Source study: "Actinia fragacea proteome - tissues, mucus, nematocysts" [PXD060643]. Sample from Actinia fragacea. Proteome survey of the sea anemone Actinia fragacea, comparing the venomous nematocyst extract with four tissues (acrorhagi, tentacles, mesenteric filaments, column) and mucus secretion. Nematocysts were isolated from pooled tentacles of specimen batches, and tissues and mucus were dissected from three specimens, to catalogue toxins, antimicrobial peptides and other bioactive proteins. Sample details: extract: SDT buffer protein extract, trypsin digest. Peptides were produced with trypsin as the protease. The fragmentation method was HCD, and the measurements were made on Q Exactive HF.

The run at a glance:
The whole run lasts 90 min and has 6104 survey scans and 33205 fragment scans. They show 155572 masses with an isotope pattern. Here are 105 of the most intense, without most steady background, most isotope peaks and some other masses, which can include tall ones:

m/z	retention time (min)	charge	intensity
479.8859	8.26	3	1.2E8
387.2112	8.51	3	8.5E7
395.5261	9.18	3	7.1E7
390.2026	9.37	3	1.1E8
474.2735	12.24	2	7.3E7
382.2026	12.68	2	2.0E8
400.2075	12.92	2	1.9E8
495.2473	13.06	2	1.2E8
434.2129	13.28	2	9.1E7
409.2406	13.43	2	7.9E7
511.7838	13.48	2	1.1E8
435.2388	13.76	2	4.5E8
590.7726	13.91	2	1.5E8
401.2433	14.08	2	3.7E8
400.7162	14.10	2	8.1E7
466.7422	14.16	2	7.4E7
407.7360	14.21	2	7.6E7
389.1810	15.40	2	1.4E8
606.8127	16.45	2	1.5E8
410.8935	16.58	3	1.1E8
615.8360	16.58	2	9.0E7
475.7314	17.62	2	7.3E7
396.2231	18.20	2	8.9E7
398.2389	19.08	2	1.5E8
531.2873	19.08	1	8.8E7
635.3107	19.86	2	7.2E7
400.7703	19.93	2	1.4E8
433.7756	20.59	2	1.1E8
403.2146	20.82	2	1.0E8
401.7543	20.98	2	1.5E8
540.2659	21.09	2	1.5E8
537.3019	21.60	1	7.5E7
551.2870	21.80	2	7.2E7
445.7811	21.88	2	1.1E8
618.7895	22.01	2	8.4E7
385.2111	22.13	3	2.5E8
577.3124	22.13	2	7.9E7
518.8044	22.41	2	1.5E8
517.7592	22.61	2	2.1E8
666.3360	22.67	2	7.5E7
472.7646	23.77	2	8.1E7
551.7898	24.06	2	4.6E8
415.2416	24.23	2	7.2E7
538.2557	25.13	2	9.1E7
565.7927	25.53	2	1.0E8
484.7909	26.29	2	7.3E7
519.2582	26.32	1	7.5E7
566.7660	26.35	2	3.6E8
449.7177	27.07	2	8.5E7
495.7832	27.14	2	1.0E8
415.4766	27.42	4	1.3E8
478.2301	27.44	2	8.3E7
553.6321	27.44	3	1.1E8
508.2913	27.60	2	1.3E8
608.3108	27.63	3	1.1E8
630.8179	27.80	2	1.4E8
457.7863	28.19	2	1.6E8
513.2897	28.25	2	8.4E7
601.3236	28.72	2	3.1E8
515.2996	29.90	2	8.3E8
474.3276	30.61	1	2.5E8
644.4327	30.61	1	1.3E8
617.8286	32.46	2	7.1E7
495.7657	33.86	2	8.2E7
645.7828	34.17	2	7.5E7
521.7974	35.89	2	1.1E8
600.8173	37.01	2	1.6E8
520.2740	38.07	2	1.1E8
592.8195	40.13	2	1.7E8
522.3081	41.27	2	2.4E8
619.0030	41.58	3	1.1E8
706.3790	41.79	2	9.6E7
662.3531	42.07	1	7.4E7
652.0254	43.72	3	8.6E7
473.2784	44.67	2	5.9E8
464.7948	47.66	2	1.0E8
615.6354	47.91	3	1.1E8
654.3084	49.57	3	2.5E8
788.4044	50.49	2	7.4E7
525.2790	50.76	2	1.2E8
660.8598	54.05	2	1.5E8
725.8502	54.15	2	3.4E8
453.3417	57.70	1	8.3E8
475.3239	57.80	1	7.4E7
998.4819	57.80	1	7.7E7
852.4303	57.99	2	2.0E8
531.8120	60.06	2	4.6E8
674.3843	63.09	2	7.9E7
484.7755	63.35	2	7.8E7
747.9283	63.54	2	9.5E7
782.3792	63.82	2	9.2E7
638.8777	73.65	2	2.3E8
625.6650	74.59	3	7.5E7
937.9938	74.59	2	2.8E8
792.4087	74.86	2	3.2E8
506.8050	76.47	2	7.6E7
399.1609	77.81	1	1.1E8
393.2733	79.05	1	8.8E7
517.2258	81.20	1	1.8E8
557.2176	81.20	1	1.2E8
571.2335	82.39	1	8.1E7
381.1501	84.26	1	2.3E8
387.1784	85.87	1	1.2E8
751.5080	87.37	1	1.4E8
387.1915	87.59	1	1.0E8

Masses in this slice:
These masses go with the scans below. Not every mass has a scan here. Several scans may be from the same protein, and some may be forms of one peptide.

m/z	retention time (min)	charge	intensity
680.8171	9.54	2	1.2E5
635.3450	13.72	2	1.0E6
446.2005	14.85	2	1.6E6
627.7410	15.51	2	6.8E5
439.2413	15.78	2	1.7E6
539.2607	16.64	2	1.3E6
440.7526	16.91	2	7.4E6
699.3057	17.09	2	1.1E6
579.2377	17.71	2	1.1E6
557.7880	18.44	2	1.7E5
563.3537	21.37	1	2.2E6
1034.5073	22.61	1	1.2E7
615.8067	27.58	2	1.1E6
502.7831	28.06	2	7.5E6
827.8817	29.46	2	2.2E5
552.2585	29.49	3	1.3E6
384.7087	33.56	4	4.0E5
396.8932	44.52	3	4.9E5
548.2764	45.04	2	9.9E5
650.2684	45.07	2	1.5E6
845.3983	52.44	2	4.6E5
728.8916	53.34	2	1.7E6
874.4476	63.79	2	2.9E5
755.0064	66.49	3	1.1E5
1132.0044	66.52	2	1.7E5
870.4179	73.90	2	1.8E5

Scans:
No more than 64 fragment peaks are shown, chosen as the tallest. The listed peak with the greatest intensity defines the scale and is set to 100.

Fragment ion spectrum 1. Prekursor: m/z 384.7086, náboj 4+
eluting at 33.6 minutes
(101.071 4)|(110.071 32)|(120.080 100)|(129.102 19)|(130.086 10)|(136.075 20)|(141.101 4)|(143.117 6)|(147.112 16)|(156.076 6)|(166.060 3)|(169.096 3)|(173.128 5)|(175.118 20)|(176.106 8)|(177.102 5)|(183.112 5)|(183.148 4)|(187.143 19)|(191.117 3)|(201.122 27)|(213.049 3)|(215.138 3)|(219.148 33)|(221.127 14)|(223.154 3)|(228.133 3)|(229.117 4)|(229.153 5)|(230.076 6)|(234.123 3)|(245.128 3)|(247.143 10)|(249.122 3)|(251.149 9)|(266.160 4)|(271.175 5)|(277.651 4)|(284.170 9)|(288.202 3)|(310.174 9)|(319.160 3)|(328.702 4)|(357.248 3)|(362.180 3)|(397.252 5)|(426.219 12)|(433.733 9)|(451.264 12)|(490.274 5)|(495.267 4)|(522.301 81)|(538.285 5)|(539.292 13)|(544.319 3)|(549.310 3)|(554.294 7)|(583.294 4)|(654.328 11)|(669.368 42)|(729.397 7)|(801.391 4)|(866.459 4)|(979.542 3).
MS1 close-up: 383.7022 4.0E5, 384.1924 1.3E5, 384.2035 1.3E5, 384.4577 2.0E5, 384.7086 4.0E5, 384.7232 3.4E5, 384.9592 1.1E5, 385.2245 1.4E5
Fragment annotation:
- y1, 147.112
- y2, 284.170
- y3, 397.252
- y4, 544.319
- y6, 729.397
- y7, 866.459
- y7++, 433.733
- y8, 979.542
- y8++, 490.274
- b2, 228.133
- y1-H2O, 129.102
- y1-NH3, 130.086
- y2-H2O, 266.160
- immonium H, 110.071
- immonium F, 120.080
Match: INDNVLHNAFLHK as its M+1 isotope
Chance of being right: 98%
Could also be: none

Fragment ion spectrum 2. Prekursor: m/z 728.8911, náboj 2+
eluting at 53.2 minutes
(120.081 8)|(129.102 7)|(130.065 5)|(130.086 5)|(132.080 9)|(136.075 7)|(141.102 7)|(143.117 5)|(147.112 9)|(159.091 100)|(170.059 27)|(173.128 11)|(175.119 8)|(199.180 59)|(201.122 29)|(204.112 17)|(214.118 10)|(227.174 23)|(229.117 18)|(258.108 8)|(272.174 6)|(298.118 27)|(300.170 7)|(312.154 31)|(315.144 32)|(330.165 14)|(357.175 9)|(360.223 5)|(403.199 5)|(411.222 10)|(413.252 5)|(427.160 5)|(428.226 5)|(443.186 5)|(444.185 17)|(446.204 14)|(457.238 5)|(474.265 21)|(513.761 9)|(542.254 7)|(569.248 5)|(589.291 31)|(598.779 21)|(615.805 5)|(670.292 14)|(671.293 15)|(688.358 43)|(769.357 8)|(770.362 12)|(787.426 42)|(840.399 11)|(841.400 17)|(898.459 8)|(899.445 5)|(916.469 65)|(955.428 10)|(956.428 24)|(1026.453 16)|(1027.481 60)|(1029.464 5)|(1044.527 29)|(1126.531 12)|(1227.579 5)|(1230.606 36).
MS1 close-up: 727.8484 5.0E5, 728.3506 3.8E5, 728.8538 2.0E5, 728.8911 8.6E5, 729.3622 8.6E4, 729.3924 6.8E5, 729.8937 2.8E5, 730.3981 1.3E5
Fragment annotation:
- y1, 147.112
- y3, 360.223
- y4, 474.265
- y5, 589.291
- y6, 688.358
- y7, 787.426
- y8, 916.469
- y9, 1044.527
- y10, 1230.606
- y10++, 615.805
- b2, 227.174
- b3, 413.252
- y1-H2O, 129.102
- y1-NH3, 130.086
- y4-NH3, 457.238
- y8-H2O, 898.459
- y8-NH3, 899.445
- y9-H2O++, 513.761
- a2, 199.180
- internal-EV-CO, 201.122
- internal-NV, 214.118
- internal-EV, 229.117
- internal-QE, 258.108
- internal-IW-CO, 272.174
- internal-IW, 300.170
- internal-WQ, 315.144
- internal-QEV, 357.175
- internal-IWQ, 428.226
- internal-VDNN, 443.186
- internal-WQE, 444.185
- immonium W, 159.091
Match: IIWQEVVDNNVK
Chance of being right: 99%
Could also be: none

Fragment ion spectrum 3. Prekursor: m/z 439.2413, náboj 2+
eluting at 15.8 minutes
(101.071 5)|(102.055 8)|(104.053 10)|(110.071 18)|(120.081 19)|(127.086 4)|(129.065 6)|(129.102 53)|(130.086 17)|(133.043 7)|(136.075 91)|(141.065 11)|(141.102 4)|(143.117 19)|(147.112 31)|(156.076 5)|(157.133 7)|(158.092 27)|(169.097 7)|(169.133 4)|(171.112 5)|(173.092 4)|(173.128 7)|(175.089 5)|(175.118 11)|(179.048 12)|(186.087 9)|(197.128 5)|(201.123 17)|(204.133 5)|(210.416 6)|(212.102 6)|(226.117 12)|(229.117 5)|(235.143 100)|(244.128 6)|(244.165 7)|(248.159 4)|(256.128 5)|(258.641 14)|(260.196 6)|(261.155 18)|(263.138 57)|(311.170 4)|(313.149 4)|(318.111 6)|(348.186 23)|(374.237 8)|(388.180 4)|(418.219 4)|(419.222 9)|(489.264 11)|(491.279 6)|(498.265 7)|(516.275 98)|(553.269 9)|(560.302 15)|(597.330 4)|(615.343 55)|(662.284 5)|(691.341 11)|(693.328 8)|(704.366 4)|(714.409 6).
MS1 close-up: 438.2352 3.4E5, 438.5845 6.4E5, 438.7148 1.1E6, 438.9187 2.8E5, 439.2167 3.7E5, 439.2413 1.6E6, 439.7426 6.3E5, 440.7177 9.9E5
Fragment annotation:
- y1, 147.112
- y2, 204.133
- y3, 261.155
- y4, 348.186
- y5, 419.222
- y6, 516.275
- y6++, 258.641
- y7, 615.343
- y8, 714.409
- b2, 263.138
- y1-H2O, 129.102
- y1-NH3, 130.086
- y3-NH3, 244.128
- y6-H2O, 498.265
- y7-H2O, 597.330
- a2, 235.143
- internal-PA-CO, 141.102
- internal-PA, 169.097
- internal-VP-CO, 169.133
- internal-VP, 197.128
- internal-PAS, 256.128
- internal-PASG, 313.149
- immonium Y, 136.075
Match: YVVPASGGK
Chance of being right: 99%
Could also be: none

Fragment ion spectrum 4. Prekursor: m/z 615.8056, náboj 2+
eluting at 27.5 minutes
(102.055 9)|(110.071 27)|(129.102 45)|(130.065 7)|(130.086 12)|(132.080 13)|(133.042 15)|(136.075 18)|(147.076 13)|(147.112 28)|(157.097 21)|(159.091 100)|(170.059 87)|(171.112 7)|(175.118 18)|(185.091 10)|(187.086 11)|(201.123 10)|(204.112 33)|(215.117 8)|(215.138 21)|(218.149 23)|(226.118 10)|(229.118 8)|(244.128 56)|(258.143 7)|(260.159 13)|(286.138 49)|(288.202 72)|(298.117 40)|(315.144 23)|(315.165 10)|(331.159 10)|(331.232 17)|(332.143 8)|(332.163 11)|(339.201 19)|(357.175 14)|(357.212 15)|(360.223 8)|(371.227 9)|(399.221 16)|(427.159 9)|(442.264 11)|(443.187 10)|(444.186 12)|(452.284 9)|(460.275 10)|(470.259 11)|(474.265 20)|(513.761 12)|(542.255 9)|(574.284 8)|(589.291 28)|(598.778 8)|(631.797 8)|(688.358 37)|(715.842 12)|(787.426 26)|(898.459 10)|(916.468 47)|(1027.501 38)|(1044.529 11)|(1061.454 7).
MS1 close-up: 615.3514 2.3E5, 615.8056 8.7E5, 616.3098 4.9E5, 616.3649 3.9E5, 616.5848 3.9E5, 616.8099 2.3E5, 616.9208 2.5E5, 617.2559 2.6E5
Compared with scan 2, this peptide measures about 226.17 Da lighter. Recurring here: scan 2's y1, y3, y4, y5, y6, y7, y8 and y9.
Fragment annotation:
- y1, 147.112
- y3, 360.223
- y4, 474.265
- y5, 589.291
- y6, 688.358
- y7, 787.426
- y8, 916.468
- y9, 1044.529
- b2, 315.144
- b3, 444.186
- y1-H2O, 129.102
- y1-NH3, 130.086
- y8-H2O, 898.459
- y9-NH3, 1027.501
- y9-H2O++, 513.761
- b2-NH3, 298.117
- b3-NH3, 427.159
- internal-QEV, 357.175
- internal-VDNN, 443.187
- immonium E, 102.055
- immonium W, 159.091
Match: WQEVVDNNVK
Chance of being right: 99%
Could also be: none

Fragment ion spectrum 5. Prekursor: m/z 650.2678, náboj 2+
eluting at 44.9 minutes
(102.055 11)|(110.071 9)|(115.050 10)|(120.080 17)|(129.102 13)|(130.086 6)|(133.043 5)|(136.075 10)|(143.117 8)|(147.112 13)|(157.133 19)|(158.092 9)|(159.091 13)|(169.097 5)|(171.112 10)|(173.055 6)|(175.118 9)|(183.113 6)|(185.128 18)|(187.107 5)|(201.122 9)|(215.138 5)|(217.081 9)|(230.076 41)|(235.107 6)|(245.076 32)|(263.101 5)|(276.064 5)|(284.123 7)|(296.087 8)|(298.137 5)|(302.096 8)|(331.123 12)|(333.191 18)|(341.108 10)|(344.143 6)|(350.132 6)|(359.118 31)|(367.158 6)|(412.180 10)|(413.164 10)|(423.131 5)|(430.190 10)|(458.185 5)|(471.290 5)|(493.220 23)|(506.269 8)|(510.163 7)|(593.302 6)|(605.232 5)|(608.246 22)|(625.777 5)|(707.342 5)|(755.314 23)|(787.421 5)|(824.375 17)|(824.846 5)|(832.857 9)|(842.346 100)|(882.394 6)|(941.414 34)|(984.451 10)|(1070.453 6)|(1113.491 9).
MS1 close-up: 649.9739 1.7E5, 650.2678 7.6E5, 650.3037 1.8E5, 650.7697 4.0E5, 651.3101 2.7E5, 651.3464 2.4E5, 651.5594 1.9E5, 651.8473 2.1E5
Fragment annotation:
- y1, 147.112
- y2, 333.191
- y3, 493.220
- y4, 608.246
- y5, 755.314
- y6, 842.346
- y7, 941.414
- y8, 1070.453
- b2, 115.050
- b3, 230.076
- b4, 359.118
- b5, 458.185
- y1-H2O, 129.102
- y1-NH3, 130.086
- y6-NH3++, 413.164
- b4-H2O, 341.108
- a4, 331.123
- a5, 430.190
- internal-VS-H2O, 169.097
- internal-GD, 173.055
- internal-VS, 187.107
- internal-DE-CO, 217.081
- internal-SF, 235.107
- internal-DE, 245.076
- internal-FD, 263.101
- internal-DC[+57.0215], 276.064
- internal-GDE, 302.096
- internal-DEV, 344.143
- internal-SFD, 350.132
- internal-FDC[+57.0215], 423.131
- internal-SFDC[+57.0215], 510.163
- immonium E, 102.055
- immonium F, 120.080
- immonium C(cam), 133.043
- immonium W, 159.091
Match: GGDEVSFDC[+57.0215]WK
Chance of being right: 99%
Could also be: none

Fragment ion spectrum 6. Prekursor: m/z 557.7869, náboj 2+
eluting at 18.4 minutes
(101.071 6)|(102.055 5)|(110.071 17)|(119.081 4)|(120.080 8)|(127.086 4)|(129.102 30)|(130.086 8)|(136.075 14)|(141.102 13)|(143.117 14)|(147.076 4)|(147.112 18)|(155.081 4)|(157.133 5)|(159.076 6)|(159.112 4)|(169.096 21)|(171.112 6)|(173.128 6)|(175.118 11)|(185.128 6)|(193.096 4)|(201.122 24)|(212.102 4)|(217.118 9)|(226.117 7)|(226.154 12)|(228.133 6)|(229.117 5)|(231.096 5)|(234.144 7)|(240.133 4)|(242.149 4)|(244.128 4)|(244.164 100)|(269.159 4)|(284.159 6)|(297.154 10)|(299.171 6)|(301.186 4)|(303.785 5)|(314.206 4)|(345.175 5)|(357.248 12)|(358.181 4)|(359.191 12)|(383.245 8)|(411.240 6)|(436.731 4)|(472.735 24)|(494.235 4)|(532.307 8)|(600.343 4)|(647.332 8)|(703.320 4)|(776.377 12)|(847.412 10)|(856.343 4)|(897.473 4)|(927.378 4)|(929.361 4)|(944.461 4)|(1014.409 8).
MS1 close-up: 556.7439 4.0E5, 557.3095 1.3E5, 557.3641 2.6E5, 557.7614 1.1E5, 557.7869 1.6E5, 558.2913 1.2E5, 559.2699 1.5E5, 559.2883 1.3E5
Fragment annotation:
- y1, 147.112
- y2, 234.144
- y5, 532.307
- y6, 647.332
- y7, 776.377
- y8, 847.412
- y9, 944.461
- y9++, 472.735
- b2, 171.112
- y1-H2O, 129.102
- y1-NH3, 130.086
- y2-NH3, 217.118
- y3-NH3, 345.175
- a2, 143.117
- internal-AVQ, 299.171
- immonium Q, 101.071
- immonium E, 102.055
Match: GIPAEN[+0.9840]AVQSK
Chance of being right: 98%
Could also be: none

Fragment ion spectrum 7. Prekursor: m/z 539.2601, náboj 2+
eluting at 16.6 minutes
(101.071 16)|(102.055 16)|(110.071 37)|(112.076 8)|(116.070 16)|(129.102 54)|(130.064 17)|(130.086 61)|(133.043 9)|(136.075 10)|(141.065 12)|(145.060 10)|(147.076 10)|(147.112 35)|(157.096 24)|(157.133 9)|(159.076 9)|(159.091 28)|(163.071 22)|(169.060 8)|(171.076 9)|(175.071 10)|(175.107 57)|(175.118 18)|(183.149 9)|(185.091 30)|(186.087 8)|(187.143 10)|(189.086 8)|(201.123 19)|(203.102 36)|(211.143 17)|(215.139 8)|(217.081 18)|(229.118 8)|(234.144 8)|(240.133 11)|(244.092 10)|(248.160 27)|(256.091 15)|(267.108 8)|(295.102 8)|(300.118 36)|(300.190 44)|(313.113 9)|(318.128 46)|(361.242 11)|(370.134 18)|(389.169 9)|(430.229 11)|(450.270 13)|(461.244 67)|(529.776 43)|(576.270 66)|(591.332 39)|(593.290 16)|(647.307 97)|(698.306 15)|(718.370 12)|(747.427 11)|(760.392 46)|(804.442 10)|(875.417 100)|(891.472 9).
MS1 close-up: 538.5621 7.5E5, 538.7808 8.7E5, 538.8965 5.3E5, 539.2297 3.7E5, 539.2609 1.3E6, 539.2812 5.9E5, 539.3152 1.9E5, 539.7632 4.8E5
Fragment annotation:
- y1, 175.118
- y4, 461.244
- y5, 576.270
- y6, 647.307
- y7, 760.392
- y8, 875.417
- b2, 203.102
- b3, 318.128
- b2-H2O, 185.091
- b3-H2O, 300.118
- a2, 175.107
- internal-TD-CO, 189.086
- internal-DL-CO, 201.123
- internal-TD, 217.081
- internal-DL, 229.118
Match: TTDLADATNR
Chance of being right: 99%
Could also be: none

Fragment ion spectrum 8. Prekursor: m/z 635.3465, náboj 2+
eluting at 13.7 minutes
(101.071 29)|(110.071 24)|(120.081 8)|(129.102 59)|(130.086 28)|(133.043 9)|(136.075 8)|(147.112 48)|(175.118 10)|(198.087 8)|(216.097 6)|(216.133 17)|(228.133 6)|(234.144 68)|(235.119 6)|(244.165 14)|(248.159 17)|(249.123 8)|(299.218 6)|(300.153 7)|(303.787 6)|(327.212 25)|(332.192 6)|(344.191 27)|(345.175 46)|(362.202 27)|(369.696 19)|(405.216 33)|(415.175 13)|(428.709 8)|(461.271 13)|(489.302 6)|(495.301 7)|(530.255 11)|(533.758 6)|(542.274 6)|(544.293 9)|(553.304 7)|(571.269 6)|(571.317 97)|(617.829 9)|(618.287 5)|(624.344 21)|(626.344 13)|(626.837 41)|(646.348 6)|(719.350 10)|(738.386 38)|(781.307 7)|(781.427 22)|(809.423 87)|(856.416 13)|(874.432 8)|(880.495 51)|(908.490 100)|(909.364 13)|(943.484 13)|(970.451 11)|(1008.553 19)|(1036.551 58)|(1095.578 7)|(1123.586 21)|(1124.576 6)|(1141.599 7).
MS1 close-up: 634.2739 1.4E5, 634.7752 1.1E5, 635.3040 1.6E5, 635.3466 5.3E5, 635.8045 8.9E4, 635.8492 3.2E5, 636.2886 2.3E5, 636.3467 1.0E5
Fragment annotation:
- y1, 147.112
- y2, 234.144
- y3, 362.202
- y4, 461.271
- y6, 646.348
- y9, 943.484
- b3, 327.212
- b5, 495.301
- b6, 624.344
- b7, 738.386
- b7++, 369.696
- b8, 809.423
- b8++, 405.216
- b9, 908.490
- b10, 1036.551
- b11, 1123.586
- y1-H2O, 129.102
- y1-NH3, 130.086
- y2-H2O, 216.133
- y3-H2O, 344.191
- y3-NH3, 345.175
- y11-H2O, 1095.578
- a3, 299.218
- a8, 781.427
- a9, 880.495
- a10, 1008.553
- parent-H2O++, 626.344
- parent-NH3++, 626.837
- internal-QS-H2O, 198.087
- internal-QS, 216.097
- internal-VQ, 228.133
- immonium Q, 101.071
Match: RGIPAENAVQSK
Chance of being right: 99%
Could also be: none
Likely co-fragmented peptide: ADINHDDQLTK, charge 2, m/z 635.30; its peaks: y2 248.159, b3 300.153, y4 489.302, y6 719.350, b7 781.307, y7 856.416, b8 909.364, y8 970.451

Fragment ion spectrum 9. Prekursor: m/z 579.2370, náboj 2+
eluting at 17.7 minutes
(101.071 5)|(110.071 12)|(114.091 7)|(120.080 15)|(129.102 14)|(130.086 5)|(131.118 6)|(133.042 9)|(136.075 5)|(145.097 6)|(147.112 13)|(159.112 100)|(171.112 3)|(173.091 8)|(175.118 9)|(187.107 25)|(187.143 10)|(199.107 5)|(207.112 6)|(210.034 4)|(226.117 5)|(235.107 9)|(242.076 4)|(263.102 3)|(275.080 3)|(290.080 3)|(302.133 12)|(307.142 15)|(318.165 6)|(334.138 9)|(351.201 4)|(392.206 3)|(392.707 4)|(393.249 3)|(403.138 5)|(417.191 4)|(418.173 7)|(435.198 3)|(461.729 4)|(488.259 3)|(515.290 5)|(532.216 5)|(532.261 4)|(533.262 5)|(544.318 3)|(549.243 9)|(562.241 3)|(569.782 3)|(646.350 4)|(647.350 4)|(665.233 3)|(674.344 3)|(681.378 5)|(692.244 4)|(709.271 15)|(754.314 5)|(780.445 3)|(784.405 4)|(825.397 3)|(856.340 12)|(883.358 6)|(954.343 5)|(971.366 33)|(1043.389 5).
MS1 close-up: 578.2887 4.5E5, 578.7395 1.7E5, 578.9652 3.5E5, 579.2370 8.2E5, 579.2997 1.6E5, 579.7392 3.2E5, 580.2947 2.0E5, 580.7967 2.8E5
Fragment annotation:
- y1, 147.112
- y2, 307.142
- y3, 435.198
- y4, 549.243
- y5, 709.271
- y6, 856.340
- y7, 971.366
- b2, 187.107
- b3, 302.133
- y1-H2O, 129.102
- y1-NH3, 130.086
- y3-H2O, 417.191
- y3-NH3, 418.173
- y4-NH3, 532.216
- y5-NH3, 692.244
- y7-NH3, 954.343
- a2, 159.112
- internal-DF-CO, 235.107
- internal-DF, 263.102
- internal-C[+57.0215]N, 275.080
- internal-C[+57.0215]NQ, 403.138
- immonium Q, 101.071
- immonium F, 120.080
- immonium C(cam), 133.042
Match: SVDFC[+57.0215]NQC[+57.0215]K
Chance of being right: 99%
Could also be: none

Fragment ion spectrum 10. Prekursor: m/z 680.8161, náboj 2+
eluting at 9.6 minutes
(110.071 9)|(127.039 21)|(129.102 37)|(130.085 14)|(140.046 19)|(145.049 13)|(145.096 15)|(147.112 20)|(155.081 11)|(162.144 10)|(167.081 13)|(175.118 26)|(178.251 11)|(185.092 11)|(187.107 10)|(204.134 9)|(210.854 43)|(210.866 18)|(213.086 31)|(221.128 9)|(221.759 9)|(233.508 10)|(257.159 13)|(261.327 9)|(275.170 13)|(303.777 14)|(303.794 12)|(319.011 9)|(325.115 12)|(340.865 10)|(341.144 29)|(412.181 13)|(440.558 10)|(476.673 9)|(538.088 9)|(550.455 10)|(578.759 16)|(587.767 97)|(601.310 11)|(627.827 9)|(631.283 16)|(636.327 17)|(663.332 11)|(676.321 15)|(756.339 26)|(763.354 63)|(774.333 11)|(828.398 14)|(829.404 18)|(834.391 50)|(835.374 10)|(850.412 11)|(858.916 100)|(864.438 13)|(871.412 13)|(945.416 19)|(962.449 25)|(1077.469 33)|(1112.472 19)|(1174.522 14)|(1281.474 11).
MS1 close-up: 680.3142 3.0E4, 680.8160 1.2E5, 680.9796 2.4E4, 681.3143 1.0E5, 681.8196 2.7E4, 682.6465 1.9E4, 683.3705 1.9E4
Fragment annotation:
- y1, 147.112
- y2, 275.170
- y6, 676.321
- y7, 763.354
- y8, 834.391
- y9, 962.449
- y10, 1077.469
- y11, 1174.522
- y11++, 587.767
- y12++, 631.283
- b2, 187.107
- y1-H2O, 129.102
- y1-NH3, 130.085
- y2-H2O, 257.159
- y9-NH3, 945.416
- y11-H2O++, 578.759
- internal-PDQ, 341.144
- internal-PDQA, 412.181
Match: VSPDQASSNAEQK
Chance of being right: 99%
Could also be: none

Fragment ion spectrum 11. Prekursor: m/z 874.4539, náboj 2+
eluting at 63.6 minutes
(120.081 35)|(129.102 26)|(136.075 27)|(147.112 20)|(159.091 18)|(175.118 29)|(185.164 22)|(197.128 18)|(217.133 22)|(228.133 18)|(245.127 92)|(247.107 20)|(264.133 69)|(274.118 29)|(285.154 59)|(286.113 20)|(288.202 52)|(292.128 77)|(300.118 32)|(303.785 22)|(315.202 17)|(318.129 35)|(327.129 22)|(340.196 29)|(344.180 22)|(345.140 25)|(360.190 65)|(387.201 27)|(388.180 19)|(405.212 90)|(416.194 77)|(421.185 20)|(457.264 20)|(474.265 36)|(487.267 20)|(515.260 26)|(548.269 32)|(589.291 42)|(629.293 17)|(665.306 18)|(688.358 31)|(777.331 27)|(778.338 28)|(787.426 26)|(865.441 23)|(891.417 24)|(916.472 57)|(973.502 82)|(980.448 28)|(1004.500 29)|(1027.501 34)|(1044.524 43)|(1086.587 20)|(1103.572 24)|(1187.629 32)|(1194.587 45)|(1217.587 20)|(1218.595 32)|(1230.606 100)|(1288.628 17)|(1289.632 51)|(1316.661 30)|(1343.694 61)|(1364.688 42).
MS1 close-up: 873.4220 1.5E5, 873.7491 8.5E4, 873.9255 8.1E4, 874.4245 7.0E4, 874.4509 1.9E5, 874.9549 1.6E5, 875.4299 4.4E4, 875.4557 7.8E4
Compared with scan 2, the neutral mass is about 291.13 Da heavier. The peaks in common include scan 2's y1, y4, y5, y6, y7, y8, y9 and y10.
Fragment annotation:
- y1, 147.112
- y4, 474.265
- y5, 589.291
- y6, 688.358
- y7, 787.426
- y8, 916.472
- y9, 1044.524
- y10, 1230.606
- y11, 1343.694
- b2, 292.128
- b3, 405.212
- y1-H2O, 129.102
- y9-NH3, 1027.501
- b2-H2O, 274.118
- b3-H2O, 387.201
- a2, 264.133
- parent-H2O++, 865.441
- immonium Y, 136.075
- immonium W, 159.091
Match: QYIIWQEVVDNNVK
Chance of being right: 99%
Could also be: none

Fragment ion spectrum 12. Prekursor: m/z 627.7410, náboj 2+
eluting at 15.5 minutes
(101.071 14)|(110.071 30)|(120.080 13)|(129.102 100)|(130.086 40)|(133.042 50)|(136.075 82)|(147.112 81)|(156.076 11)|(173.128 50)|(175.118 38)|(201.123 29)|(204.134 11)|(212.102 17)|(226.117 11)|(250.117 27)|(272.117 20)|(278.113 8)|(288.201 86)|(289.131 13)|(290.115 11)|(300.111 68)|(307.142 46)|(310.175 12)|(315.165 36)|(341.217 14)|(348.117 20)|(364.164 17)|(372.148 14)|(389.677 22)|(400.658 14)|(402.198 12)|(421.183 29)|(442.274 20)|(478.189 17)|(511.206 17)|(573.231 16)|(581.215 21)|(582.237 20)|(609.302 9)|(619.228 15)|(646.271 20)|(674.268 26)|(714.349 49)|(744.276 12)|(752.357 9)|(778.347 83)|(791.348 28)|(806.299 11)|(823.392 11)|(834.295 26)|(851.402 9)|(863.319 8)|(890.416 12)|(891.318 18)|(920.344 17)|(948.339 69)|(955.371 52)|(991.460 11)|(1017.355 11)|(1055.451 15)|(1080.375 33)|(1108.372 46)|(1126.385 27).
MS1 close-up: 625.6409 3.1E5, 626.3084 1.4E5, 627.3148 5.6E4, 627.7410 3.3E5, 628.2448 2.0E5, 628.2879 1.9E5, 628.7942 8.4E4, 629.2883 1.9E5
Fragment annotation:
- y1, 147.112
- y2, 307.142
- y3, 364.164
- y4, 421.183
- y5, 581.215
- y6, 744.276
- y8, 955.371
- y8++, 478.189
- b2, 300.111
- b4, 511.206
- b5, 674.268
- b6, 834.295
- b7, 891.318
- b8, 948.339
- b9, 1108.372
- y1-H2O, 129.102
- y1-NH3, 130.086
- y2-H2O, 289.131
- y2-NH3, 290.115
- a2, 272.117
- a5, 646.271
- a6, 806.299
- a7, 863.319
- a8, 920.344
- a9, 1080.375
- parent-NH3++, 619.228
- immonium C(cam), 133.042
- immonium Y, 136.075
Match: C[+39.9949]RPNYC[+57.0215]GGC[+57.0215]K
Chance of being right: 75%
Could also be: none

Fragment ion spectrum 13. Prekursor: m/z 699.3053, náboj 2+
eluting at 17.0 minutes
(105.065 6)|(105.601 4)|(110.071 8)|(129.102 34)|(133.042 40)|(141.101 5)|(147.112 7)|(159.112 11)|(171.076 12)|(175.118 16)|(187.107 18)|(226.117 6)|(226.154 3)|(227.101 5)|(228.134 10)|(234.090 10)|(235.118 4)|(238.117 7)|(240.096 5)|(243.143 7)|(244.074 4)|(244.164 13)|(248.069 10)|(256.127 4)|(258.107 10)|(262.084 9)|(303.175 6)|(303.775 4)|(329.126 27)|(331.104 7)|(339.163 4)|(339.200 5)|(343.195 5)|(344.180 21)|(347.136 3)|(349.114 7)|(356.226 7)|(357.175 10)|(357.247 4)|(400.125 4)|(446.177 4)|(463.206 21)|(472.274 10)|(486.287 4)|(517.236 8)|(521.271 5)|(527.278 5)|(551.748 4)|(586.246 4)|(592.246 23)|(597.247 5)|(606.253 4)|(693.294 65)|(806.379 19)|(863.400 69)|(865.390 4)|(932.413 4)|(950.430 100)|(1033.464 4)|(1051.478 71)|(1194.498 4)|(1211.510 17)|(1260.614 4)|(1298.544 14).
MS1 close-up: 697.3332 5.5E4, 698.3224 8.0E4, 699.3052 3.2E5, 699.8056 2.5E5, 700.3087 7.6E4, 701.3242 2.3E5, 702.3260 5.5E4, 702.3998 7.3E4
Fragment annotation:
- y1, 175.118
- y2, 303.175
- y3, 463.206
- y5, 693.294
- y7, 863.400
- y8, 950.430
- y9, 1051.478
- y10, 1211.510
- y10++, 606.253
- y11, 1298.544
- b2, 187.107
- b3, 347.136
- y3-NH3, 446.177
- y8-H2O, 932.413
- y9-H2O, 1033.464
- y9-H2O++, 517.236
- y10-H2O++, 597.247
- b3-H2O, 329.126
- a2, 159.112
- internal-C[+57.0215]T-CO, 234.090
- internal-C[+57.0215]T-H2O, 244.074
- internal-SC[+57.0215], 248.069
- internal-C[+57.0215]T, 262.084
- internal-SC[+57.0215]T-H2O, 331.104
- internal-LTE, 344.180
- internal-SC[+57.0215]T, 349.114
- immonium C(cam), 133.042
Match: VSC[+57.0215]TSGLTEC[+57.0215]QR
Chance of being right: 99%
Could also be: none

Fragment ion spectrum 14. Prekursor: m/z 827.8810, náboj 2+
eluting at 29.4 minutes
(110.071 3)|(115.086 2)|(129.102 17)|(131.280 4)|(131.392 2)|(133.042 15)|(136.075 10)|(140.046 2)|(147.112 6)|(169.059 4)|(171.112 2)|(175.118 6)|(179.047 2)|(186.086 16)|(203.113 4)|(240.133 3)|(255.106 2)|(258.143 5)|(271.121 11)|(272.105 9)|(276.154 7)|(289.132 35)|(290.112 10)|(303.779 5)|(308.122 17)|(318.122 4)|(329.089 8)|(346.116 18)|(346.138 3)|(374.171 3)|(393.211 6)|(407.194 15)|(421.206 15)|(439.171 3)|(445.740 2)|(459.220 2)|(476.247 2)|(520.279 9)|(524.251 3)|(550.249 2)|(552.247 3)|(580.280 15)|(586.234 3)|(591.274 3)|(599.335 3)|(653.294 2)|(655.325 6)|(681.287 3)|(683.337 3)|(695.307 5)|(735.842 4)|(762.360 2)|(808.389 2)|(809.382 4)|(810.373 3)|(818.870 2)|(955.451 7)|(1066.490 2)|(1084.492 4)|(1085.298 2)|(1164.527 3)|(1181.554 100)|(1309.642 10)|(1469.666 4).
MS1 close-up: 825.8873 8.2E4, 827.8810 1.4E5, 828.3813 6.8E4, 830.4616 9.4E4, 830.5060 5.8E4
Fragment annotation:
- y1, 175.118
- y4, 580.280
- y5, 695.307
- y6, 808.389
- y7, 955.451
- y8, 1084.492
- y9, 1181.554
- y9++, 591.274
- y10, 1309.642
- y10++, 655.325
- y11, 1469.666
- b2, 186.086
- b3, 346.116
- y8-H2O, 1066.490
- y9-NH3, 1164.527
- b2-NH3, 169.059
- b3-NH3, 329.089
- a3, 318.122
- parent-H2O++, 818.870
- internal-C[+57.0215]K, 289.132
- internal-PEF, 374.171
- immonium C(cam), 133.042
- immonium Y, 136.075
Match: GQC[+57.0215]KPEFLDQYNR
Chance of being right: 99%
Could also be: none

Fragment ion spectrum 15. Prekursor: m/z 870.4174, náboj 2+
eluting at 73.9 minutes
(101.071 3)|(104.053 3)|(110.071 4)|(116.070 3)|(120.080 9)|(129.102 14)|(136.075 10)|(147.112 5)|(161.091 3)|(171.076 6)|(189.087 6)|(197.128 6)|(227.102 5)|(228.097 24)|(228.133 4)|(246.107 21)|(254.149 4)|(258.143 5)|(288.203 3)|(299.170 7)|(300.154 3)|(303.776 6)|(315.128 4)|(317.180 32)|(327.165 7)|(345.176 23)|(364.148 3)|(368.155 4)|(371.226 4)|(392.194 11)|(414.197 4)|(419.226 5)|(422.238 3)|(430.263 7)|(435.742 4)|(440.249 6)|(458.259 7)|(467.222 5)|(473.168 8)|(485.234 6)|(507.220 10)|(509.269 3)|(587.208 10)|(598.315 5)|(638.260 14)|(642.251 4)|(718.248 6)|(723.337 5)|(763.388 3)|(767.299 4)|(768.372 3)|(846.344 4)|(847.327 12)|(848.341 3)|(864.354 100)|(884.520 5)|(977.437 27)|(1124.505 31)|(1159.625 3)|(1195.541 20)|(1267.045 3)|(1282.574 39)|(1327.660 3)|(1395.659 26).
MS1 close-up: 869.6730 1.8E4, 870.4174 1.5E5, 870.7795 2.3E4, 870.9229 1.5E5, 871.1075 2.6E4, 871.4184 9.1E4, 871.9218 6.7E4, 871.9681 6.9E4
Fragment annotation:
- y1, 147.112
- y3, 392.194
- y4, 507.220
- y5, 638.260
- y6, 767.299
- y7, 864.354
- y8, 977.437
- y9, 1124.505
- y10, 1195.541
- y11, 1282.574
- y12, 1395.659
- b2, 189.087
- b3, 246.107
- b4, 345.176
- b5, 458.259
- b8, 763.388
- y1-H2O, 129.102
- y7-H2O, 846.344
- y7-NH3, 847.327
- b2-H2O, 171.076
- b3-H2O, 228.097
- b4-H2O, 327.165
- b5-H2O, 440.249
- b7-H2O, 598.315
- a2, 161.091
- a4, 317.180
- a5, 430.263
- internal-PE, 227.102
- internal-TGV, 258.143
- internal-TGVL, 371.226
- internal-LSAF, 419.226
- internal-PEMD, 473.168
- internal-PEMDN, 587.208
- internal-PEMDNM, 718.248
- immonium M, 104.053
- immonium F, 120.080
Match: STGVLSAFLPEMDNMK
Chance of being right: 99%
Could also be: none

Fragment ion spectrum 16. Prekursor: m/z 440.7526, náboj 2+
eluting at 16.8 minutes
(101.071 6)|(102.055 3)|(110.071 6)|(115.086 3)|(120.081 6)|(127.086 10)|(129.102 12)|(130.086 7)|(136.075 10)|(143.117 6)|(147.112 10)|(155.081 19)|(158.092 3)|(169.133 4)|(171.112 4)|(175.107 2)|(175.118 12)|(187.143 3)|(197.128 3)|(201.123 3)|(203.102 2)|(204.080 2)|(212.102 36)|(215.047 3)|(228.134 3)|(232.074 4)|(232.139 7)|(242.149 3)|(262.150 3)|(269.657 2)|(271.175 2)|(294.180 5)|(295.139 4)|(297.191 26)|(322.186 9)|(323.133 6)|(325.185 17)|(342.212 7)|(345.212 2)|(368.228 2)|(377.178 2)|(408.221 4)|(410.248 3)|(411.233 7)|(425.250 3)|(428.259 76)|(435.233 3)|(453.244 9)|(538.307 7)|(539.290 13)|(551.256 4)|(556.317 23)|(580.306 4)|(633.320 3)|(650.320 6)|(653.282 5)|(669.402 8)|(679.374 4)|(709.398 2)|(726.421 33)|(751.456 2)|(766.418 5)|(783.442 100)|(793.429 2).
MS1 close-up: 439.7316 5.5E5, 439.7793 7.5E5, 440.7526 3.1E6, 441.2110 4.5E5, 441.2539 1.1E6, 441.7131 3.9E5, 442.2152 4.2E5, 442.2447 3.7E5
Fragment annotation:
- y1, 175.118
- y2, 232.139
- y4, 428.259
- y5, 556.317
- y6, 669.402
- y7, 726.421
- y8, 783.442
- b2, 155.081
- b3, 212.102
- b4, 325.185
- b5, 453.244
- y1-NH3, 158.092
- y4-H2O, 410.248
- y4-NH3, 411.233
- y5-NH3, 539.290
- y7-NH3, 709.398
- y8-NH3, 766.418
- b5-H2O, 435.233
- a2, 127.086
- a4, 297.191
- a5, 425.250
- internal-GL-CO, 143.117
- internal-PV-CO, 169.133
- internal-GL, 171.112
- internal-PV, 197.128
- internal-GGL, 228.134
- internal-LQ, 242.149
- immonium Q, 101.071
Match: PGGLQPVGR
Chance of being right: 99%
Could also be: none

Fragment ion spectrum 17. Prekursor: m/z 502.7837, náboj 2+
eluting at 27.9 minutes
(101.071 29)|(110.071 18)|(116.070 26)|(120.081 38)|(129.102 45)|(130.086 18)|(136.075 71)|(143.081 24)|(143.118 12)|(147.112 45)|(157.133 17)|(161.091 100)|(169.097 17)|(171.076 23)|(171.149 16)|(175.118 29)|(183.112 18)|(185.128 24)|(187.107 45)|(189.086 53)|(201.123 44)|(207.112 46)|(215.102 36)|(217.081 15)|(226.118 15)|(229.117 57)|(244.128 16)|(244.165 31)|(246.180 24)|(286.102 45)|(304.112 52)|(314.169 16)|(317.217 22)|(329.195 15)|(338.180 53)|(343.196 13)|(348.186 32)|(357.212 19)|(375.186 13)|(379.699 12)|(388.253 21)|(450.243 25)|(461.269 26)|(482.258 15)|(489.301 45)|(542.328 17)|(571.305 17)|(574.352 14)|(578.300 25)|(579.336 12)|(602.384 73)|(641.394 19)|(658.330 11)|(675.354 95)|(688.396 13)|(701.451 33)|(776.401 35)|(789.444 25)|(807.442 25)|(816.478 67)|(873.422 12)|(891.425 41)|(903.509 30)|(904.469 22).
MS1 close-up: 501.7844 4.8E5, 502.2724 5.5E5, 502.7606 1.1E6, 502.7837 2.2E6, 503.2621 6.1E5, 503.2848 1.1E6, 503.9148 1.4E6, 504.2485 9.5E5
Fragment annotation:
- y1, 147.112
- y2, 246.180
- y3, 317.217
- y4, 388.253
- y5, 489.301
- y6, 602.384
- y7, 701.451
- y8, 816.478
- y9, 903.509
- b2, 189.086
- b3, 304.112
- y1-H2O, 129.102
- y1-NH3, 130.086
- b2-H2O, 171.076
- b3-H2O, 286.102
- a2, 161.091
- internal-TAA-H2O, 226.118
- internal-TAA, 244.128
- internal-TAAV, 343.196
- internal-LTAA, 357.212
Match: TSDVLTAAVK
Chance of being right: 99%
Could also be: none

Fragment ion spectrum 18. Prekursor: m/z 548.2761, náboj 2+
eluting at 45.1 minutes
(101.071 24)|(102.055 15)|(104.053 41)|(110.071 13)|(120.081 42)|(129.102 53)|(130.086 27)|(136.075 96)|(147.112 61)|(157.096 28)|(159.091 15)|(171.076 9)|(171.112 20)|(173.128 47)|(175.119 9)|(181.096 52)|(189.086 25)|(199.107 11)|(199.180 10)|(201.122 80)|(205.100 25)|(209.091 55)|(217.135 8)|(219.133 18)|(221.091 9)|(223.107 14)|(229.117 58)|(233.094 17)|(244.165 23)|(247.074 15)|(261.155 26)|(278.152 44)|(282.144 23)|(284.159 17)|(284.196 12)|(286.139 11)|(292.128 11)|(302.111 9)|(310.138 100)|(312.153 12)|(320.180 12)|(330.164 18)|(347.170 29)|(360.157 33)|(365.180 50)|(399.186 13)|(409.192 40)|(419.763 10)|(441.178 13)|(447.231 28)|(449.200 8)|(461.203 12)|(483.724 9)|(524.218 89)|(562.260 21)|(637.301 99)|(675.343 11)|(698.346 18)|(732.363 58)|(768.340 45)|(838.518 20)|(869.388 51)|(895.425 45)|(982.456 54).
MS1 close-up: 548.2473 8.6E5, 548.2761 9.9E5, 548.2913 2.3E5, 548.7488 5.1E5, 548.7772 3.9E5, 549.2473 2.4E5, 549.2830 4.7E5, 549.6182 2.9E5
Fragment annotation:
- y1, 147.112
- y2, 261.155
- y3, 447.231
- y4, 562.260
- y5, 675.343
- y6, 732.363
- y7, 895.425
- y8, 982.456
- b2, 201.122
- y1-H2O, 129.102
- y1-NH3, 130.086
- a2, 173.128
- internal-GLD, 286.139
- internal-YGLD, 449.200
- immonium Y, 136.075
- immonium W, 159.091
Match: ISYGLDWNK
Chance of being right: 99%
Could also be: none

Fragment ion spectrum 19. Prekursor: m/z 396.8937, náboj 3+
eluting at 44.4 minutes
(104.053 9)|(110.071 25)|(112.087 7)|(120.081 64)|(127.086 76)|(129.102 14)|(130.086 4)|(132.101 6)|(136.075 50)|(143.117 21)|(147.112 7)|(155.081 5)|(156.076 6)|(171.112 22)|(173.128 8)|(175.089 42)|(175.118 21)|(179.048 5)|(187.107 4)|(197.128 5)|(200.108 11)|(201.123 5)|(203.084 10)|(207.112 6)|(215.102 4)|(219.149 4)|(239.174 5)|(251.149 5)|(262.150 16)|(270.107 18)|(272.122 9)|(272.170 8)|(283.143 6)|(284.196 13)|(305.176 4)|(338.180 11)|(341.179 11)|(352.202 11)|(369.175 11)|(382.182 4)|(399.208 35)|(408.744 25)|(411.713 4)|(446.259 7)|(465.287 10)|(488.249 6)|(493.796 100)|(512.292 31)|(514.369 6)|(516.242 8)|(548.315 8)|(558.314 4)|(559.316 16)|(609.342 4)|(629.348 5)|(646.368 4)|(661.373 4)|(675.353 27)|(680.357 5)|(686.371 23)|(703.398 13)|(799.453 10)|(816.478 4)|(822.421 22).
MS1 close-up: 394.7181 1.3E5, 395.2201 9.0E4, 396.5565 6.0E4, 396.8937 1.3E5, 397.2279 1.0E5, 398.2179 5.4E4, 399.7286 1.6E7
Fragment annotation:
- y1, 175.118
- y2, 272.170
- y6, 703.398
- y6++, 352.202
- y7, 816.478
- y7++, 408.744
- y8++, 465.287
- y9++, 493.796
- y10++, 559.316
- b2, 203.084
- y4-NH3, 558.314
- y5-NH3, 629.348
- y6-NH3, 686.371
- y7-NH3, 799.453
- a2, 175.089
- internal-GLL, 284.196
- immonium M, 104.053
- immonium R-NH3, 112.087
- immonium F, 120.081
Match: AMGLLGAFRPR
Chance of being right: 99%
Could also be: none

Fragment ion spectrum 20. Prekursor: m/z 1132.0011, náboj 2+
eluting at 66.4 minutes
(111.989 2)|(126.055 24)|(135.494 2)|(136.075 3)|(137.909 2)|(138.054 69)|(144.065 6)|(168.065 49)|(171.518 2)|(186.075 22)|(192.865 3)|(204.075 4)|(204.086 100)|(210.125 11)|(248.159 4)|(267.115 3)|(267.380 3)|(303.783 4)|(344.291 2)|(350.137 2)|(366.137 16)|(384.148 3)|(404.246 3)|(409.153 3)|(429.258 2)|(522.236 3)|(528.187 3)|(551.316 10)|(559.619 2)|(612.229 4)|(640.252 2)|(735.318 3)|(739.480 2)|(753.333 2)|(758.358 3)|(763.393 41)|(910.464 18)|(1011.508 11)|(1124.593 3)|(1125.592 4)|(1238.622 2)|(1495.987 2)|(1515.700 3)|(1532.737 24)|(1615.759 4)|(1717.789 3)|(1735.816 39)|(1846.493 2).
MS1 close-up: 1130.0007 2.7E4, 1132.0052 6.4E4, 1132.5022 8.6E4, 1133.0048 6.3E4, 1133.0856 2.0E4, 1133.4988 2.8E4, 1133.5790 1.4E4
Fragment annotation:
- y2, 248.159
- y4, 404.246
- y5, 551.316
- y7, 763.393
- y8, 910.464
- y9, 1011.508
- y10, 1124.593
- b3, 409.153
- b4, 522.236
- a2, 267.115
- HexNAc fragment oxonium, 138.054
- HexNAc fragment oxonium, 144.065
- HexNAc-2H2O oxonium, 168.065
- HexNAc-H2O oxonium, 186.075
- HexNAc oxonium, 204.086
- HexHexNAc oxonium, 366.137
- Hex2HexNAc oxonium, 528.187
- Y0, 1532.737
- Y1, 1735.816
- immonium Y, 136.075
- y10 13C, 1125.592
Match: YMN[+730.2644]LTFPDFGVTK
Chance of being right: 90%
Could also be: none

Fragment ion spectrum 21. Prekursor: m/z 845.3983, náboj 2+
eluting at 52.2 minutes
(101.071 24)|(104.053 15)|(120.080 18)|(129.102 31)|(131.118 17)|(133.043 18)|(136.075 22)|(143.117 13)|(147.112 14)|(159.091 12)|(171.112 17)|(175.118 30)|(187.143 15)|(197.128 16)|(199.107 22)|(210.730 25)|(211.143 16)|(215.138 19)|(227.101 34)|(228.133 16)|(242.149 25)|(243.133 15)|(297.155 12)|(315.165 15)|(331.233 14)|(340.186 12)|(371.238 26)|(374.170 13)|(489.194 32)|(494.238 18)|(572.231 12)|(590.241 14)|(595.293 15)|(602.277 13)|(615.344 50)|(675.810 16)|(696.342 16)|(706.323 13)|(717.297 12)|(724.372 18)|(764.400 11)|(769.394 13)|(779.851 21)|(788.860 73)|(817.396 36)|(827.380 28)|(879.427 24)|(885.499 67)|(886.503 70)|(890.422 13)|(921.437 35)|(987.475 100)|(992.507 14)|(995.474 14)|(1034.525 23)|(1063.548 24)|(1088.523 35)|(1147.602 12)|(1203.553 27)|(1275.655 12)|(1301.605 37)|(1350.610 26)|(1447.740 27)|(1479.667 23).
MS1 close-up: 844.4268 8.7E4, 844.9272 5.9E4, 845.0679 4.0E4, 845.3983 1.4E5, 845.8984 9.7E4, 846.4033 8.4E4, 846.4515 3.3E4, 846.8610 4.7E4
Fragment annotation:
- y1, 175.118
- y4, 595.293
- y5, 696.342
- y7, 890.422
- y8, 987.475
- y8++, 494.238
- y9, 1088.523
- y10, 1203.553
- y11, 1350.610
- y11++, 675.810
- y12, 1479.667
- y13++, 788.860
- b2, 211.143
- b3, 340.186
- b5, 602.277
- y13-H2O++, 779.851
- internal-PEF, 374.170
- internal-PEFD, 489.194
- internal-PEFDT, 590.241
- immonium F, 120.080
- immonium W, 159.091
Match: IPEFDTPGHTFSWR
Chance of being right: 99%
Could also be: none

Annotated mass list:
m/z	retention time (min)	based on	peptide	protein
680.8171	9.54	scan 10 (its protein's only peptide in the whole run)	VSPDQASSNAEQK	Uncharacterized protein LOC116305921 (A0A6P8J0W5) (rests on one peptide)
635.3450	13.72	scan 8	RGIPAENAVQSK	Beta-hexosaminidase (A0A6P8HD84)
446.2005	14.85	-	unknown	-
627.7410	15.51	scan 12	C[+39.9949]RPNYC[+57.0215]GGC[+57.0215]K (uncertain)	Uncharacterized protein LOC116299336 (A0A6P8I9C2), if the peptide is right
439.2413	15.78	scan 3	YVVPASGGK	Uncharacterized protein LOC116299336 (A0A6P8I9C2)
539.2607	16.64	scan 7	TTDLADATNR	Beta-hexosaminidase (A0A6P8HD84)
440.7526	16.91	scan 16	PGGLQPVGR	Uncharacterized protein LOC116299336 (A0A6P8I9C2)
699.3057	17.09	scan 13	VSC[+57.0215]TSGLTEC[+57.0215]QR	Uncharacterized protein LOC116299336 (A0A6P8I9C2)
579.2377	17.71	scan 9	SVDFC[+57.0215]NQC[+57.0215]K	Uncharacterized protein LOC116299336 (A0A6P8I9C2)
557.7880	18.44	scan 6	GIPAEN[+0.9840]AVQSK	Beta-hexosaminidase (A0A6P8HD84)
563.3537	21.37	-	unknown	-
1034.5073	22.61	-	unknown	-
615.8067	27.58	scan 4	WQEVVDNNVK	Beta-hexosaminidase (A0A6P8HD84)
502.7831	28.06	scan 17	TSDVLTAAVK	Beta-hexosaminidase (A0A6P8HD84)
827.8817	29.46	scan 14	GQC[+57.0215]KPEFLDQYNR	Uncharacterized protein LOC116299336 (A0A6P8I9C2)
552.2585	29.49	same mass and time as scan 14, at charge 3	GQC[+57.0215]KPEFLDQYNR	Uncharacterized protein LOC116299336 (A0A6P8I9C2)
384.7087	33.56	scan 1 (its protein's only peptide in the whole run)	INDNVLHNAFLHK as its M+1 isotope	GDP-L-fucose synthase (A0A6P8HY65) (rests on one peptide)
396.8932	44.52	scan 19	AMGLLGAFRPR	Uncharacterized protein LOC116299336 (A0A6P8I9C2)
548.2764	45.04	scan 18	ISYGLDWNK	Beta-hexosaminidase (A0A6P8HD84)
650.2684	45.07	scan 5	GGDEVSFDC[+57.0215]WK	Beta-hexosaminidase (A0A6P8HD84)
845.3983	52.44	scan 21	IPEFDTPGHTFSWR	Beta-hexosaminidase (A0A6P8HD84)
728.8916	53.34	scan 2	IIWQEVVDNNVK	Beta-hexosaminidase (A0A6P8HD84)
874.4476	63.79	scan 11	QYIIWQEVVDNNVK	Beta-hexosaminidase (A0A6P8HD84)
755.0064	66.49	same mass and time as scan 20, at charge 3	YMN[+730.2644]LTFPDFGVTK	Beta-hexosaminidase (A0A6P8HD84)
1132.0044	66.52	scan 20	YMN[+730.2644]LTFPDFGVTK	Beta-hexosaminidase (A0A6P8HD84)
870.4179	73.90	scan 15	STGVLSAFLPEMDNMK	Deoxyuridine 5'-triphosphate nucleotidohydrolase (A0A6P8HUM0)

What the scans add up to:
- Scans 2, 4, 5, 6, 7, 8, 11, 17, 18, 20 and 21: 11 peptides of Beta-hexosaminidase (LOC116287940, A0A6P8HD84, Actinia tenebrosa). These scans cover residues 82-91, 93-105, 273-286, 339-349, 388-401, 440-448, 505-514 and 525-536 of its 547 residues.
- Scans 3, 9, 13, 14, 16 and 19: 6 peptides of Uncharacterized protein LOC116299336 (LOC116299336, A0A6P8I9C2, Actinia tenebrosa). These scans cover residues 104-112, 294-306, 459-467, 633-643, 933-944 and 1198-1206 of its 1321 residues. Scan 12 may belong here too.